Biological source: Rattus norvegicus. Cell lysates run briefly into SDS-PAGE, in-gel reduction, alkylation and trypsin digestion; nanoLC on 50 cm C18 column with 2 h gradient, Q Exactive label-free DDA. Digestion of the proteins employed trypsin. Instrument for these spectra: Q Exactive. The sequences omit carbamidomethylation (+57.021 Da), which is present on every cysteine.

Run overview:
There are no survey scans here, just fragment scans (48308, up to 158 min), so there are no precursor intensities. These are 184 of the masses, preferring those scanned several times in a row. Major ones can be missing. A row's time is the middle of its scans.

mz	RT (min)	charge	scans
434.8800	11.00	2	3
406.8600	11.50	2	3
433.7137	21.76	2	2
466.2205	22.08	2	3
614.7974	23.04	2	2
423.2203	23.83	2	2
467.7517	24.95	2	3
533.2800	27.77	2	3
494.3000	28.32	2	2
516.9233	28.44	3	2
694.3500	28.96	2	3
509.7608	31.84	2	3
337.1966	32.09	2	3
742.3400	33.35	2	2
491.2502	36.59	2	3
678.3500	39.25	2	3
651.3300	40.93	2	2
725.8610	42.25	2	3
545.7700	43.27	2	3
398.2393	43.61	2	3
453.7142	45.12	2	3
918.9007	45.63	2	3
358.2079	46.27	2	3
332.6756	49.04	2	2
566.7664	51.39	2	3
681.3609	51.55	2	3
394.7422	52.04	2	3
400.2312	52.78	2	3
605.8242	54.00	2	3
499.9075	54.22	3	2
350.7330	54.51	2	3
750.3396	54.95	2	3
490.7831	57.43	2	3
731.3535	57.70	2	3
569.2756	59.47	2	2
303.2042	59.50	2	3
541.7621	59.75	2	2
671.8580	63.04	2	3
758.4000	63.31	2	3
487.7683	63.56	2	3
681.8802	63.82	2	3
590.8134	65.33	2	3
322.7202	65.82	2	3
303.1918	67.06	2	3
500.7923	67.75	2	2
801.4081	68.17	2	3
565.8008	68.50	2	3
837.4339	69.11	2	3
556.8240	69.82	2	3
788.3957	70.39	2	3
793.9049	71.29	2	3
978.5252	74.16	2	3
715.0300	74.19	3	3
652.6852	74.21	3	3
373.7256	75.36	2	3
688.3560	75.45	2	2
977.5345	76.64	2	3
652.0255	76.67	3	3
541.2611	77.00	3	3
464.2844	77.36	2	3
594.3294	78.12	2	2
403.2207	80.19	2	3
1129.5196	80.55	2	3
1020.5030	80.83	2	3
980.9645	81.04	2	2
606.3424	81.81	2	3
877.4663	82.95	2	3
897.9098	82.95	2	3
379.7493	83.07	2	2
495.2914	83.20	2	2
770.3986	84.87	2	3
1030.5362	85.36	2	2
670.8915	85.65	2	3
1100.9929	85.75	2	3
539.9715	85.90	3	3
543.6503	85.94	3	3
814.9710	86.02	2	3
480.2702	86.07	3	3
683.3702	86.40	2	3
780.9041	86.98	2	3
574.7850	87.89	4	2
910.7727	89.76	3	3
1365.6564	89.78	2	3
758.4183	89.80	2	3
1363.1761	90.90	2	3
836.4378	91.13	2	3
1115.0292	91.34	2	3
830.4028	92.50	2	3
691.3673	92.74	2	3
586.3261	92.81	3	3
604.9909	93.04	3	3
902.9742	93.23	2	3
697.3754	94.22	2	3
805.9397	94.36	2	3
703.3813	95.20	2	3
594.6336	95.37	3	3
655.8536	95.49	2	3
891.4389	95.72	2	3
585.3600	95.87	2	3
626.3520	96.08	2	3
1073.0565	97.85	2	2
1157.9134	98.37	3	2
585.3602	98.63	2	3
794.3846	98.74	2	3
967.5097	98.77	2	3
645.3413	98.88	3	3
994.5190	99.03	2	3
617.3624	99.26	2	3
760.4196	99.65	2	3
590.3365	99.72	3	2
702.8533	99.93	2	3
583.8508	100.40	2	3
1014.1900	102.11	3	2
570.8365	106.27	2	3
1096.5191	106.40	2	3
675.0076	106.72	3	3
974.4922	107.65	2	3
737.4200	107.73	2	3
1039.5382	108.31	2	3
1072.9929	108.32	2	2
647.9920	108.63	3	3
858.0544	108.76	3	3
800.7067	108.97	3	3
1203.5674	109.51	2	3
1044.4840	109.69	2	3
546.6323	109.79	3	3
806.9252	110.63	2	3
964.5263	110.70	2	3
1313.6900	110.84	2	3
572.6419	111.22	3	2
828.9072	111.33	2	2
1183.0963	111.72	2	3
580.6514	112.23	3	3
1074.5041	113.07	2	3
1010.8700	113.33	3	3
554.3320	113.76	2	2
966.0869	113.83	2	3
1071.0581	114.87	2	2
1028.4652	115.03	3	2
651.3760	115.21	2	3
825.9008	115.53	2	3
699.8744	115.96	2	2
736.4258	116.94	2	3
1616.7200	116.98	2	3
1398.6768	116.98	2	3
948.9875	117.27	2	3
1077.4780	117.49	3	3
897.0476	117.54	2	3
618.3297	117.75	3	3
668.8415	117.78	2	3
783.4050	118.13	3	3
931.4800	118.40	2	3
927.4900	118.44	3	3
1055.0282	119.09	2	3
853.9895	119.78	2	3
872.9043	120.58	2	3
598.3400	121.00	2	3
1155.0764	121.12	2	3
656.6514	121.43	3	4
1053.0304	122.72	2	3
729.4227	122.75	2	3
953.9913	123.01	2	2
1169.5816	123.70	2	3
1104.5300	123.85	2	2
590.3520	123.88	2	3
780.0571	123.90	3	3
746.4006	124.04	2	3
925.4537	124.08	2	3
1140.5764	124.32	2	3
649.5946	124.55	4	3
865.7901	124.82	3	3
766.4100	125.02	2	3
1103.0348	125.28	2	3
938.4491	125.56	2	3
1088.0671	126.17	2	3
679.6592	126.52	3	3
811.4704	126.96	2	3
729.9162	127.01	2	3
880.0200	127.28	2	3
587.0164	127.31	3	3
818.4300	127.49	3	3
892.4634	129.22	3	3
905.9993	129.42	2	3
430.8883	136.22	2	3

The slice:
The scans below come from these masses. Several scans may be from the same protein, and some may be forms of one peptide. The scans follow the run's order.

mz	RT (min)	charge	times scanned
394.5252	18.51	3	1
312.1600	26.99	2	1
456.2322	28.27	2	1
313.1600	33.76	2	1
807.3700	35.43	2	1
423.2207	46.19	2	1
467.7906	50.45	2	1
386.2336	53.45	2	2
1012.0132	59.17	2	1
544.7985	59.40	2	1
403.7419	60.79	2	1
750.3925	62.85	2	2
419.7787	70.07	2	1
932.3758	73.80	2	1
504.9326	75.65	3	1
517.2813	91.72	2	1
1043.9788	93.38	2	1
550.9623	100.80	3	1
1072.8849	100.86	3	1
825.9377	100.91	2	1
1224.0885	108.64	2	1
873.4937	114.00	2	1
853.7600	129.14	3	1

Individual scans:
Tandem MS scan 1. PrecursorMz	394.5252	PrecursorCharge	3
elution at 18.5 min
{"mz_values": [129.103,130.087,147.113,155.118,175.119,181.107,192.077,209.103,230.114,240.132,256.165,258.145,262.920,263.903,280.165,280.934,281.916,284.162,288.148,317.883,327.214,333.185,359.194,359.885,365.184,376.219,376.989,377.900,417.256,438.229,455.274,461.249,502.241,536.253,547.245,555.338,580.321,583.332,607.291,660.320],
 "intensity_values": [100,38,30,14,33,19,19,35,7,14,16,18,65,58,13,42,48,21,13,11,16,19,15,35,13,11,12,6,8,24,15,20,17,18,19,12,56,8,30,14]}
Identified fragments: none
Putative peptide: no confident match

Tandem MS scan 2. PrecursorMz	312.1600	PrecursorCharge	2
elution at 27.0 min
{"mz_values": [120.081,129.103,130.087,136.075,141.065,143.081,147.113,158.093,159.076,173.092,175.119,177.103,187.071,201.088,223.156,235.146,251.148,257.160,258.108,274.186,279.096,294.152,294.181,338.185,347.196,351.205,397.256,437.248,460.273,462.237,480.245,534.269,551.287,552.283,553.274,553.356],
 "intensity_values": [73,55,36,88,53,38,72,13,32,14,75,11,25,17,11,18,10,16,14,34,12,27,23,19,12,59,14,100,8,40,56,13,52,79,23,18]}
Identified fragments:
147.113 y1
351.205 y3
552.283 y6
159.076 b2
129.103 y1-H2O
130.087 y1-NH3
534.269 y6-H2O
141.065 b2-H2O
120.081 imm F
Putative peptide: ASGGFGK
Match confidence: 0.90
Source protein: Leucine-rich repeat protein SHOC-2 (Shoc2, A6JHX3)

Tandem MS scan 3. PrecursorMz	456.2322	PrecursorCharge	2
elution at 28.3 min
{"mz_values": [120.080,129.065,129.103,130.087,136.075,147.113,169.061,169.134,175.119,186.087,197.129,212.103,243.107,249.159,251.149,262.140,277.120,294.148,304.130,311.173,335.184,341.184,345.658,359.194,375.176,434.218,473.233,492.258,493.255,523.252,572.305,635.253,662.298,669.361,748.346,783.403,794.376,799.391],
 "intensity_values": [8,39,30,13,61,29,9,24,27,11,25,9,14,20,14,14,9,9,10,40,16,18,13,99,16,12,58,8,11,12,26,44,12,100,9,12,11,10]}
Identified fragments:
147.113 y1
262.140 y2
359.194 y3
473.233 y4
572.305 y5
669.361 y6
335.184 y6 2+
783.403 y7
129.065 b2
243.107 b3
129.103 y1-H2O
130.087 y1-NH3
341.184 y3-H2O
169.134 int PV-CO
186.087 int AN
197.129 int PV
212.103 int NP
311.173 int NPV
523.252 int PVNPD
Putative peptide: GANPVNPDK
Match confidence: 0.99
Source protein: Multifunctional procollagen lysine hydroxylase and glycosyltransferase LH3 (Plod3, Q5U367)

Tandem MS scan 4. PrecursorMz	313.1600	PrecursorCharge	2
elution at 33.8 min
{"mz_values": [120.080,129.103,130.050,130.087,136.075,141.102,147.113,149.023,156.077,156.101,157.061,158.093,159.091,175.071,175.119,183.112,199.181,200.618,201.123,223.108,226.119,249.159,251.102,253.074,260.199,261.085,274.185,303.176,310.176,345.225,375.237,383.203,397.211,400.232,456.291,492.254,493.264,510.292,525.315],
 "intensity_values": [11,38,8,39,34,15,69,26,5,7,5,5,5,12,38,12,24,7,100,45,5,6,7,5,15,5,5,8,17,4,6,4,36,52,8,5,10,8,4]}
Identified fragments: none
Putative peptide: no reliable match

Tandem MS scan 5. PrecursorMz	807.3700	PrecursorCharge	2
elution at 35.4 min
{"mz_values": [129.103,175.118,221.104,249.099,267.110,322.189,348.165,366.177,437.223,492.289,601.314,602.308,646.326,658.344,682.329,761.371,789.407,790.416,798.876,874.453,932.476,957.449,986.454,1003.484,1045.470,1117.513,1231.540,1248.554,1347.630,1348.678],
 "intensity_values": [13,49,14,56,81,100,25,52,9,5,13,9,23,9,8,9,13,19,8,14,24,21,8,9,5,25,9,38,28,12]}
Identified fragments:
175.118 y1
646.326 y5
874.453 y7
1003.484 y8
1117.513 y9
1248.554 y10
1347.630 y11
267.110 b2
366.177 b3
986.454 y8-NH3
1231.540 y10-NH3
249.099 b2-H2O
348.165 b3-H2O
Putative peptide: EHVMNEIDNNKDR
Match confidence: 0.99
Source protein: Nucleobindin-2 (Nucb2, Q9JI85)

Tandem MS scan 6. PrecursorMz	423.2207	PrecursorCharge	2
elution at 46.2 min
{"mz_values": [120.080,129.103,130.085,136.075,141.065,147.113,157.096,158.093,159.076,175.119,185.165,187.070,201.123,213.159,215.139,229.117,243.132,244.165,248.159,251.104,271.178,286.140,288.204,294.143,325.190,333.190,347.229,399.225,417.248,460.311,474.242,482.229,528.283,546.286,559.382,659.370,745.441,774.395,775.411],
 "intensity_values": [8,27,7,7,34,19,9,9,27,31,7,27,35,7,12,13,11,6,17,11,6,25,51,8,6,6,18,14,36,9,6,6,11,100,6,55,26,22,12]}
Identified fragments:
175.119 y1
288.204 y2
417.248 y3
546.286 y4
659.370 y5
774.395 y6
187.070 b2
158.093 y1-NH3
271.178 y2-NH3
528.283 y4-H2O
159.076 a2
201.123 int DI-CO
215.139 int IE-CO
229.117 int DI
243.132 int IE
Putative peptide: ADIEEIR
Match confidence: 0.98
Source protein: Nucleobindin-2 (Nucb2, Q9JI85) (or a close relative)

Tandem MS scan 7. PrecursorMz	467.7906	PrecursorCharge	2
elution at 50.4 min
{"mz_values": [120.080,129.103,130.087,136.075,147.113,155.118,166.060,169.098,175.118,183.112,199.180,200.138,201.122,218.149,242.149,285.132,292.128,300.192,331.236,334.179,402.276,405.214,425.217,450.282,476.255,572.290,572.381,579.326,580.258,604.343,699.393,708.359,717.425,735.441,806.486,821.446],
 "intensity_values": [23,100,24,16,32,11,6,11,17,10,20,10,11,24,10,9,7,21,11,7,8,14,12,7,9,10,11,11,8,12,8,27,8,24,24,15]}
Identified fragments:
147.113 y1
218.149 y2
331.236 y3
402.276 y4
572.381 y6
735.441 y7
806.486 y8
200.138 b2
604.343 b6
717.425 b7
129.103 y1-H2O
130.087 y1-NH3
201.122 y2-NH3
183.112 b2-NH3
242.149 int GLA
292.128 int AYG
334.179 int YGL
405.214 int AYGL
136.075 imm Y
Putative peptide: KAYGLALAK
Match confidence: 0.99
Source protein: Transketolase (Tkt, P50137)

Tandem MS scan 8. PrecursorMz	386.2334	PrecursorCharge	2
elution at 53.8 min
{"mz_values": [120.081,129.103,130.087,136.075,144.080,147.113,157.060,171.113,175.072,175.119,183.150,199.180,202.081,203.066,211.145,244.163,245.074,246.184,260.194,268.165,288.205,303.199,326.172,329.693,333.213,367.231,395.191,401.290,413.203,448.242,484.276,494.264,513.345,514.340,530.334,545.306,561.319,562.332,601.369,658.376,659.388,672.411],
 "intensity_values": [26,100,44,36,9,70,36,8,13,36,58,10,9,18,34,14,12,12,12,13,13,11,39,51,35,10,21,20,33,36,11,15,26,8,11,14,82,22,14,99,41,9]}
Identified fragments:
147.113 y1
246.184 y2
333.213 y3
448.242 y4
561.319 y5
658.376 y6
329.693 y6 2+
211.145 b2
129.103 y1-H2O
130.087 y1-NH3
183.150 a2
175.072 int DS-CO
203.066 int DS
326.172 int PLD
413.203 int PLDS
Putative peptide: LPLDSVK
Match confidence: 0.99
Source protein: Protein Niban 1 (Niban1, Q9ESN0)

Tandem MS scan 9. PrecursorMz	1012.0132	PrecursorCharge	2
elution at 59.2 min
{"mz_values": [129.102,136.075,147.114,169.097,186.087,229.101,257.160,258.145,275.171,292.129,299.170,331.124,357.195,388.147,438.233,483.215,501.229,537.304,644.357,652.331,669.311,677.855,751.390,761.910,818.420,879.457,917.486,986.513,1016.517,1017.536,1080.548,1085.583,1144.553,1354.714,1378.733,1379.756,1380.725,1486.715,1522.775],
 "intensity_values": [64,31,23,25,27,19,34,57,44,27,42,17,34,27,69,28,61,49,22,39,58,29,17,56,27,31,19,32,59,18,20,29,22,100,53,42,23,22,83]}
Identified fragments:
147.114 y1
275.171 y2
438.233 y3
537.304 y4
652.331 y5
751.390 y6
1016.517 y8
1354.714 y11
677.855 y11 2+
1522.775 y13
761.910 y13 2+
299.170 b3
501.229 b5
669.311 b7
879.457 b9
1144.553 b11
1486.715 b14
129.102 y1-H2O
257.160 y2-H2O
258.145 y2-NH3
483.215 b5-H2O
169.097 int PA
186.087 int GQ
292.129 int YQ
331.124 int QSD
388.147 int GQSD
136.075 imm Y
Putative peptide: LGQSDPAPLQHQVDVYQK
Match confidence: 0.99
Source protein: Transketolase (Tkt, P50137)

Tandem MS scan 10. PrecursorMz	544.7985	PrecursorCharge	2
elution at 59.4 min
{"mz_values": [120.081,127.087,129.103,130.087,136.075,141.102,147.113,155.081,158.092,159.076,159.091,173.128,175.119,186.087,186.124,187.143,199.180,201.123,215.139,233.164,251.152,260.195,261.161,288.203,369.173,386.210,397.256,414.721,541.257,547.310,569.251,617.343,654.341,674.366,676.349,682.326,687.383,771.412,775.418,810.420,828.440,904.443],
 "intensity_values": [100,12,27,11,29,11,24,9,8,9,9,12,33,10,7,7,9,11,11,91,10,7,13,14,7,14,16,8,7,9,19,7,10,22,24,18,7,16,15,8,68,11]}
Identified fragments:
147.113 y1
260.195 y2
397.256 y3
617.343 y5
674.366 y6
771.412 y7
386.210 y7 2+
828.440 y8
414.721 y8 2+
261.161 b2
129.103 y1-H2O
130.087 y1-NH3
233.164 a2
127.087 int GP-CO
155.081 int GP
251.152 int HL
120.081 imm F
136.075 imm Y
Putative peptide: FIGPGGYHLK
Match confidence: 0.99
Source protein: Polyribonucleotide nucleotidyltransferase 1, mitochondrial (Pnpt1, G3V6G7)

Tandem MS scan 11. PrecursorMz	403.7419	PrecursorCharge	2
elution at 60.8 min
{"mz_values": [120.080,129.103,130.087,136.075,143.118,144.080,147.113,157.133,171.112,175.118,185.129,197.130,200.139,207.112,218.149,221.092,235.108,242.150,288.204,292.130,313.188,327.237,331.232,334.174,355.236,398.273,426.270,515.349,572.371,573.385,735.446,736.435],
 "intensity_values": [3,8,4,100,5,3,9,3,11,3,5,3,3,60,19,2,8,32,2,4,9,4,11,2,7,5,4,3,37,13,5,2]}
Against scan 7, this peptide measures about 128.10 Da lighter. Recurring here: scan 7's y1, y2, y3, y6 and y7.
Identified fragments:
147.113 y1
218.149 y2
331.232 y3
515.349 y5
572.371 y6
735.446 y7
235.108 b2
292.130 b3
129.103 y1-H2O
130.087 y1-NH3
200.139 y2-H2O
207.112 a2
143.118 int GL-CO
157.133 int LA-CO
171.112 int GL
185.129 int LA
221.092 int YG
242.150 int GLA
334.174 int YGL
355.236 int GLAL
136.075 imm Y
Putative peptide: AYGLALAK
Match confidence: 0.99
Source protein: Transketolase (Tkt, P50137)

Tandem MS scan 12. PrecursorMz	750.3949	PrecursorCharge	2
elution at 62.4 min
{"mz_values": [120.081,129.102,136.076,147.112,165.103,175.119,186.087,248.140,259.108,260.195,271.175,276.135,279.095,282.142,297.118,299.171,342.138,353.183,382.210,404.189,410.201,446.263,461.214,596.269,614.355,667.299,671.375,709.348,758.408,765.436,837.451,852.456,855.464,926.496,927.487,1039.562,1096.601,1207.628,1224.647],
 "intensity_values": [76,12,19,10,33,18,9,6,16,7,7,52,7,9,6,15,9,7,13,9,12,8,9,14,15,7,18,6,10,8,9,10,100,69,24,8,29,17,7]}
Identified fragments:
147.112 y1
260.195 y2
446.263 y4
614.355 y6
671.375 y7
758.408 y8
855.464 y9
926.496 y10
1039.562 y11
1096.601 y12
1224.647 y13
276.135 b2
404.189 b3
461.214 b4
129.102 y1-H2O
837.451 y9-H2O
1207.628 y13-NH3
259.108 b2-NH3
248.140 a2
186.087 int QG
299.171 int QGI
410.201 int PSGPA
120.081 imm F
Putative peptide: FQQGIAPSGPAGELK
Match confidence: 0.99
Source protein: Nucleobindin-2 (Nucb2, Q9JI85)

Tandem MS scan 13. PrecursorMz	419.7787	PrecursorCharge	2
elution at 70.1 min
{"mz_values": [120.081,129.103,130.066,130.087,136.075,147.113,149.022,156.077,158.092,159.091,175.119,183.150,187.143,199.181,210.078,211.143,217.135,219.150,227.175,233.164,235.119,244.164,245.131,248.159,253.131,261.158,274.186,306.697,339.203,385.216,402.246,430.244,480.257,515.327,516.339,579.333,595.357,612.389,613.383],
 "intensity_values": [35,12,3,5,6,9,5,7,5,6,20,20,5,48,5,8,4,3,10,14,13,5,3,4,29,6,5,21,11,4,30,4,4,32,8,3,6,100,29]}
Identified fragments:
175.119 y1
274.186 y2
402.246 y3
515.327 y4
612.389 y5
306.697 y5 2+
227.175 b2
158.092 y1-NH3
385.216 y3-NH3
595.357 y5-NH3
199.181 a2
183.150 int LP-CO
211.143 int LP
339.203 int PLQ
Putative peptide: ILPLQVR
Match confidence: 0.80
Lower-ranked matches: LLPLQVR - 0.15
The I/L forms fit the peaks equally well.
Source protein: NBAS subunit of NRZ tethering complex (Nbas, F1M0U5)

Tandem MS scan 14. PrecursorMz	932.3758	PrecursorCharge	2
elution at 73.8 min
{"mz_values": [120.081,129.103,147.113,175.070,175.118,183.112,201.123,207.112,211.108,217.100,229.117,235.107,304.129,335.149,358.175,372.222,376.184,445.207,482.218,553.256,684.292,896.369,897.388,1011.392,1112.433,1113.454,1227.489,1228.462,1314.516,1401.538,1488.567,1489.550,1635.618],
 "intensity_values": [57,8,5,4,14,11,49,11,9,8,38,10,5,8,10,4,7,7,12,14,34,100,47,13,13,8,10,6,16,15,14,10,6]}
Identified fragments:
175.118 y1
335.149 y2
482.218 y3
553.256 y4
684.292 y5
896.369 y7
1011.392 y8
1112.433 y9
1227.489 y10
1314.516 y11
1401.538 y12
1488.567 y13
1635.618 y14
229.117 b2
376.184 b3
211.108 b2-H2O
358.175 b3-H2O
445.207 b4-H2O
201.123 a2
175.070 int SS
207.112 int FS-CO
235.107 int FS
120.081 imm F
Putative peptide: EVFSSSDTDPDMAFCR
Match confidence: 0.99
Source protein: Multifunctional procollagen lysine hydroxylase and glycosyltransferase LH3 (Plod3, Q5U367)

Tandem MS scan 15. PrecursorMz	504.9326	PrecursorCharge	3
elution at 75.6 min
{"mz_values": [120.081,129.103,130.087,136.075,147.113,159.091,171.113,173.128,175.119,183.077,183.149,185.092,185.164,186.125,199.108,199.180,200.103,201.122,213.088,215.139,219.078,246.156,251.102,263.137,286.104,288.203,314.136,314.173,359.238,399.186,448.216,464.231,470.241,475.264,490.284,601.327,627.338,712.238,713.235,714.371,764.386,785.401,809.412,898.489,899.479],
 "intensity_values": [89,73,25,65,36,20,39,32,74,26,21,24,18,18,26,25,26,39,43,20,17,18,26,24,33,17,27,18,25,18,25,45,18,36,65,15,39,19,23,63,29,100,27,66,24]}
Identified fragments:
175.119 y1
246.156 y2
359.238 y3
490.284 y4
627.338 y5
314.173 y5 2+
714.371 y6
785.401 y7
898.489 y8
199.108 b2
314.136 b3
171.113 a2
Putative peptide: TPDTSLLASHMLAR
Match confidence: 0.99
Source protein: Prostaglandin F2 receptor negative regulator (Ptgfrn, Q62786)

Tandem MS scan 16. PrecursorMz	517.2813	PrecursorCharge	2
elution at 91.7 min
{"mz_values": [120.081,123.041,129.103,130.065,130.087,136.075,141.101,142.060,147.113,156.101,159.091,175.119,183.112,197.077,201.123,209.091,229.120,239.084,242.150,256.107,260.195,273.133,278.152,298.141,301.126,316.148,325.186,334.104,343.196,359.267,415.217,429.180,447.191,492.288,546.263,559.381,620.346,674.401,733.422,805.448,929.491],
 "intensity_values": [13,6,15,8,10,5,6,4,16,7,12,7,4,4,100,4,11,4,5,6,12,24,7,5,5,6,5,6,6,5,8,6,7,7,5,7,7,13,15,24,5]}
Identified fragments:
147.113 y1
260.195 y2
359.267 y3
559.381 y5
674.401 y6
805.448 y7
229.120 b2
129.103 y1-H2O
130.087 y1-NH3
201.123 a2
298.141 int DSL-H2O
316.148 int DSL
334.104 int MDS
415.217 int DSLV
447.191 int IMDS
Putative peptide: DIMDSLVLK
Match confidence: 0.99
Source protein: Leucine rich repeat containing 47 (Lrrc47, F1LT49)

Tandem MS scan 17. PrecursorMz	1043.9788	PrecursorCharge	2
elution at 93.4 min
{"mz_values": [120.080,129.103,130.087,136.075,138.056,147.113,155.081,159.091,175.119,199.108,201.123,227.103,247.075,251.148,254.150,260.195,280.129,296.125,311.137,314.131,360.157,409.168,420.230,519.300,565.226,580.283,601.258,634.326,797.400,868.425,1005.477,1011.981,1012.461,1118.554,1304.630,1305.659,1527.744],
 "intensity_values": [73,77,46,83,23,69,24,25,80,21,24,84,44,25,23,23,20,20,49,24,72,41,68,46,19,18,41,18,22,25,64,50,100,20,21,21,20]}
Identified fragments:
147.113 y1
260.195 y2
420.230 y3
519.300 y4
634.326 y5
797.400 y6
868.425 y7
1005.477 y8
1118.554 y9
1304.630 y10
280.129 b3
409.168 b4
129.103 y1-H2O
130.087 y1-NH3
565.226 b6-H2O
601.258 b11-H2O 2+
155.081 a2
199.108 int PE-CO
227.103 int PE
251.148 int LH
136.075 imm Y
159.091 imm W
Putative peptide: (-17.03)-QAPESSAEWLHAYDVCLK
Match confidence: 0.99
Source protein: NBAS subunit of NRZ tethering complex (Nbas, F1M0U5)

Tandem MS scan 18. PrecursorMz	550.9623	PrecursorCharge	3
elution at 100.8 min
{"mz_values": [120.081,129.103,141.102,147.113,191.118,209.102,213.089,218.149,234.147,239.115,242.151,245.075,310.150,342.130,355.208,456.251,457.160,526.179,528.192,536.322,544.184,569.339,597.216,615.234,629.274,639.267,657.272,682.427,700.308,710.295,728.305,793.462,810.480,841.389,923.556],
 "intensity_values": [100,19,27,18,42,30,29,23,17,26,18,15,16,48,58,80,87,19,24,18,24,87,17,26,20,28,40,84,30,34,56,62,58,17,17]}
Identified fragments:
147.113 y1
218.149 y2
355.208 y3
456.251 y4
569.339 y5
682.427 y6
810.480 y7
923.556 y8
528.192 b5
615.234 b6
728.305 b7
841.389 b8
129.103 y1-H2O
793.462 y7-NH3
597.216 b6-H2O
710.295 b7-H2O
141.102 a2
700.308 a7
209.102 int HA
213.089 int PD
239.115 int TH
242.151 int IQ
245.075 int DE
310.150 int THA
342.130 int PDE
544.184 int PDEDS
657.272 int PDEDSL
Putative peptide: APDEDSLIQLLTHAK
Match confidence: 0.98
Source protein: Peptidyl-tRNA hydrolase 2, mitochondrial (Ptrh2, F6S1A7)

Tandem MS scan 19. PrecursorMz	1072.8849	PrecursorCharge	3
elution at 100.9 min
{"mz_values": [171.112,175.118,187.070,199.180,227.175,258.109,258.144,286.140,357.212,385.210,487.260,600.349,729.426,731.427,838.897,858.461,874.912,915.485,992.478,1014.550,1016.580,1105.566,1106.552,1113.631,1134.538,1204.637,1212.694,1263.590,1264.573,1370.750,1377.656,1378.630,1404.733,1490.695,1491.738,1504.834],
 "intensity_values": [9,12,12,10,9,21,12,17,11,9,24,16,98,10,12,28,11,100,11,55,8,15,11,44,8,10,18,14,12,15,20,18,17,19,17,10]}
Identified fragments:
175.118 y1
729.426 y7
858.461 y8
915.485 y9
1014.550 y10
1113.631 y11
1212.694 y12
1370.750 y14
227.175 b2
1134.538 b9
1263.590 b10
1377.656 b12
1490.695 b13
838.897 b15 2+
199.180 a2
1106.552 a9
187.070 int EG
258.109 int GEA
258.144 int AVS
357.212 int VSAV
Putative peptide: ILTVEDHYYEGGIGEAVSAVVVGEPGVTVTR
Match confidence: 0.90
Source protein: Transketolase (Tkt, P50137)
Looks chimeric with: GIDVQQVSLVINYDLPTNR (2+), giving b2 171.112, b3 286.140, b4 385.210, y4 487.260, y5 600.349, y8 992.478, y9 1105.566, y10 1204.637

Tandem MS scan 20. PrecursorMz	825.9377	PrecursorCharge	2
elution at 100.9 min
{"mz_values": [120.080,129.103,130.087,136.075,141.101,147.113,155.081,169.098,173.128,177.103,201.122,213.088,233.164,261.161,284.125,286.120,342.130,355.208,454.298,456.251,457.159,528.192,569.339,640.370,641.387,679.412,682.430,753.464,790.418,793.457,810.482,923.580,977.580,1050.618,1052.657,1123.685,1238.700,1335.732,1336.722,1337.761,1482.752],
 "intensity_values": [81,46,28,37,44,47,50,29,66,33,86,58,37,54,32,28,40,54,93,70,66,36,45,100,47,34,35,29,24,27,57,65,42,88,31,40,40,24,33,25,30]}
Same neutral mass as scan 18, at another charge and at about the same time. The peaks in common include scan 18's b5, y1, y3, y4, y5, y6 and y7.
Identified fragments:
147.113 y1
355.208 y3
456.251 y4
569.339 y5
682.430 y6
810.482 y7
923.580 y8
1123.685 y10
1238.700 y11
1482.752 y13
790.418 y14 2+
169.098 b2
284.125 b3
528.192 b5
129.103 y1-H2O
130.087 y1-NH3
201.122 y2-NH3
793.457 y7-NH3
141.101 a2
213.088 int PD
342.130 int PDE
457.159 int PDED
Putative peptide: APDEDSLIQLLTHAK
Match confidence: 0.99
Source protein: Peptidyl-tRNA hydrolase 2, mitochondrial (Ptrh2, F6S1A7)

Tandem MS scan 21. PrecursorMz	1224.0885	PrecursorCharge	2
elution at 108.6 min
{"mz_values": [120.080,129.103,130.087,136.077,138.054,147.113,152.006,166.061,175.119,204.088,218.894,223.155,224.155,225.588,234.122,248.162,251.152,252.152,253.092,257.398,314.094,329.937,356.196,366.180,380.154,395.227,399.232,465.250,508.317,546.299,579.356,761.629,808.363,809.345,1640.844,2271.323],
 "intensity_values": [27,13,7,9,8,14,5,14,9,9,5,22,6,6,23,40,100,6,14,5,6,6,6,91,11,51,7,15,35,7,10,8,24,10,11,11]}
Identified fragments:
147.113 y1
248.162 y2
395.227 y3
508.317 y4
579.356 y5
251.152 b2
366.180 b3
465.250 b4
808.363 b7
129.103 y1-H2O
130.087 y1-NH3
223.155 a2
253.092 int HD
120.080 imm F
Putative peptide: LHDVNNDGFLDEQELEALFTK
Match confidence: 0.90
Source protein: Nucleobindin-2 (Nucb2, Q9JI85)

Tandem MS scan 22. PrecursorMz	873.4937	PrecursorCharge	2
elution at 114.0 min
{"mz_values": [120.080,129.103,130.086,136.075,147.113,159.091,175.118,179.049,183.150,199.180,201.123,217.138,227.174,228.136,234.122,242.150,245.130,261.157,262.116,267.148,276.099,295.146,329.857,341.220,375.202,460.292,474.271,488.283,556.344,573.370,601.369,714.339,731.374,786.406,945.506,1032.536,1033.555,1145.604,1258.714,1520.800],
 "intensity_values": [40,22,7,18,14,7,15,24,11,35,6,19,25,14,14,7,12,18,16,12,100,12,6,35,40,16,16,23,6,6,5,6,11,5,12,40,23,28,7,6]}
Identified fragments:
147.113 y1
261.157 y2
474.271 y4
731.374 y6
945.506 y8
1032.536 y9
1145.604 y10
1258.714 y11
227.174 b2
341.220 b3
488.283 b4
601.369 b5
129.103 y1-H2O
130.086 y1-NH3
714.339 y6-NH3
199.180 a2
460.292 a4
201.123 int LS
228.136 int LN
242.150 int LQ
375.202 int LNF
120.080 imm F
Putative peptide: ILNFLLSTLQENVNK
Match confidence: 0.99
Source protein: Exportin-5 (Xpo5, A0A8I6AKL8)

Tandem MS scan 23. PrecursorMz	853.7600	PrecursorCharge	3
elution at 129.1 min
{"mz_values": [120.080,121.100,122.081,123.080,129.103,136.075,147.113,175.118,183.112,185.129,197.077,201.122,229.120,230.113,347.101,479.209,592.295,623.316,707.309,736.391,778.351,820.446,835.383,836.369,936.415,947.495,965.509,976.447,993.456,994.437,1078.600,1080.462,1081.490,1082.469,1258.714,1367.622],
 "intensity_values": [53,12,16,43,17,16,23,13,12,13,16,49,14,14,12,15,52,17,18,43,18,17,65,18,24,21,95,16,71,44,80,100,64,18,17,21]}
Identified fragments:
175.118 y1
479.209 y4
592.295 y5
707.309 y6
778.351 y7
835.383 y8
936.415 y9
993.456 y10
1080.462 y11
1367.622 y14
623.316 b6
736.391 b7
965.509 b9
1078.600 b10
947.495 b9-H2O
183.112 int IS-H2O
185.129 int AI
201.122 int IS
229.120 int DL
230.113 int TQ
Putative peptide: DVVHTAITQIISSLSGTGADLCGSR as its M+1 isotope
Match confidence: 0.99
Source protein: NBAS subunit of NRZ tethering complex (Nbas, F1M0U5)

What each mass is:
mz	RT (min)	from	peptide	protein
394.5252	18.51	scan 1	unlabelled	-
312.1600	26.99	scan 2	ASGGFGK	Shoc2
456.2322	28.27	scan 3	GANPVNPDK	Plod3
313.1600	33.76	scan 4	unlabelled	-
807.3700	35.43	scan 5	EHVMNEIDNNKDR	Nucb2
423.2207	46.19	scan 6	ADIEEIR	Nucb2 (or a close relative)
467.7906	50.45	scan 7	KAYGLALAK	Tkt
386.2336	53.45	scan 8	LPLDSVK	Niban1
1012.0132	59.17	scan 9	LGQSDPAPLQHQVDVYQK	Tkt
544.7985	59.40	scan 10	FIGPGGYHLK	Pnpt1
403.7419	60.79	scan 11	AYGLALAK	Tkt
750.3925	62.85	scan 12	FQQGIAPSGPAGELK	Nucb2
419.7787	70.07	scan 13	ILPLQVR (I or L uncertain)	Nbas
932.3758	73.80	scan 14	EVFSSSDTDPDMAFCR	Plod3
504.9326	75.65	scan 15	TPDTSLLASHMLAR	Ptgfrn
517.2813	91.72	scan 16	DIMDSLVLK	Lrrc47
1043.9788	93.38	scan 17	(-17.03)-QAPESSAEWLHAYDVCLK	Nbas
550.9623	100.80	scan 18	APDEDSLIQLLTHAK	Ptrh2
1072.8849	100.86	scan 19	ILTVEDHYYEGGIGEAVSAVVVGEPGVTVTR	Tkt
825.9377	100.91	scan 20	APDEDSLIQLLTHAK	Ptrh2
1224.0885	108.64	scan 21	LHDVNNDGFLDEQELEALFTK	Nucb2
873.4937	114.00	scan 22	ILNFLLSTLQENVNK	Xpo5
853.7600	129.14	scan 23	DVVHTAITQIISSLSGTGADLCGSR as its M+1 isotope	Nbas

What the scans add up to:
- Scans 3 and 14: 2 peptides of Multifunctional procollagen lysine hydroxylase and glycosyltransferase LH3 (Plod3, Q5U367). These scans cover residues 33-41 and 483-498 of its 741 residues.
- Scans 5, 6, 12 and 21: 4 peptides of Nucleobindin-2 (Nucb2, Q9JI85). These scans cover residues 78-84, 252-272, 299-311 and 401-415 of its 420 residues. 1 of the peptides could also come from a close relative.
- Scans 7, 9, 11 and 19: 4 peptides of Transketolase (Tkt, P50137). These scans cover residues 187-204, 319-327 and 556-586 of its 623 residues.
- Scans 13, 17 and 23: 3 peptides of NBAS subunit of NRZ tethering complex (Nbas, F1M0U5). These scans cover residues 1264-1270, 1887-1904 and 2057-2081 of its 2393 residues.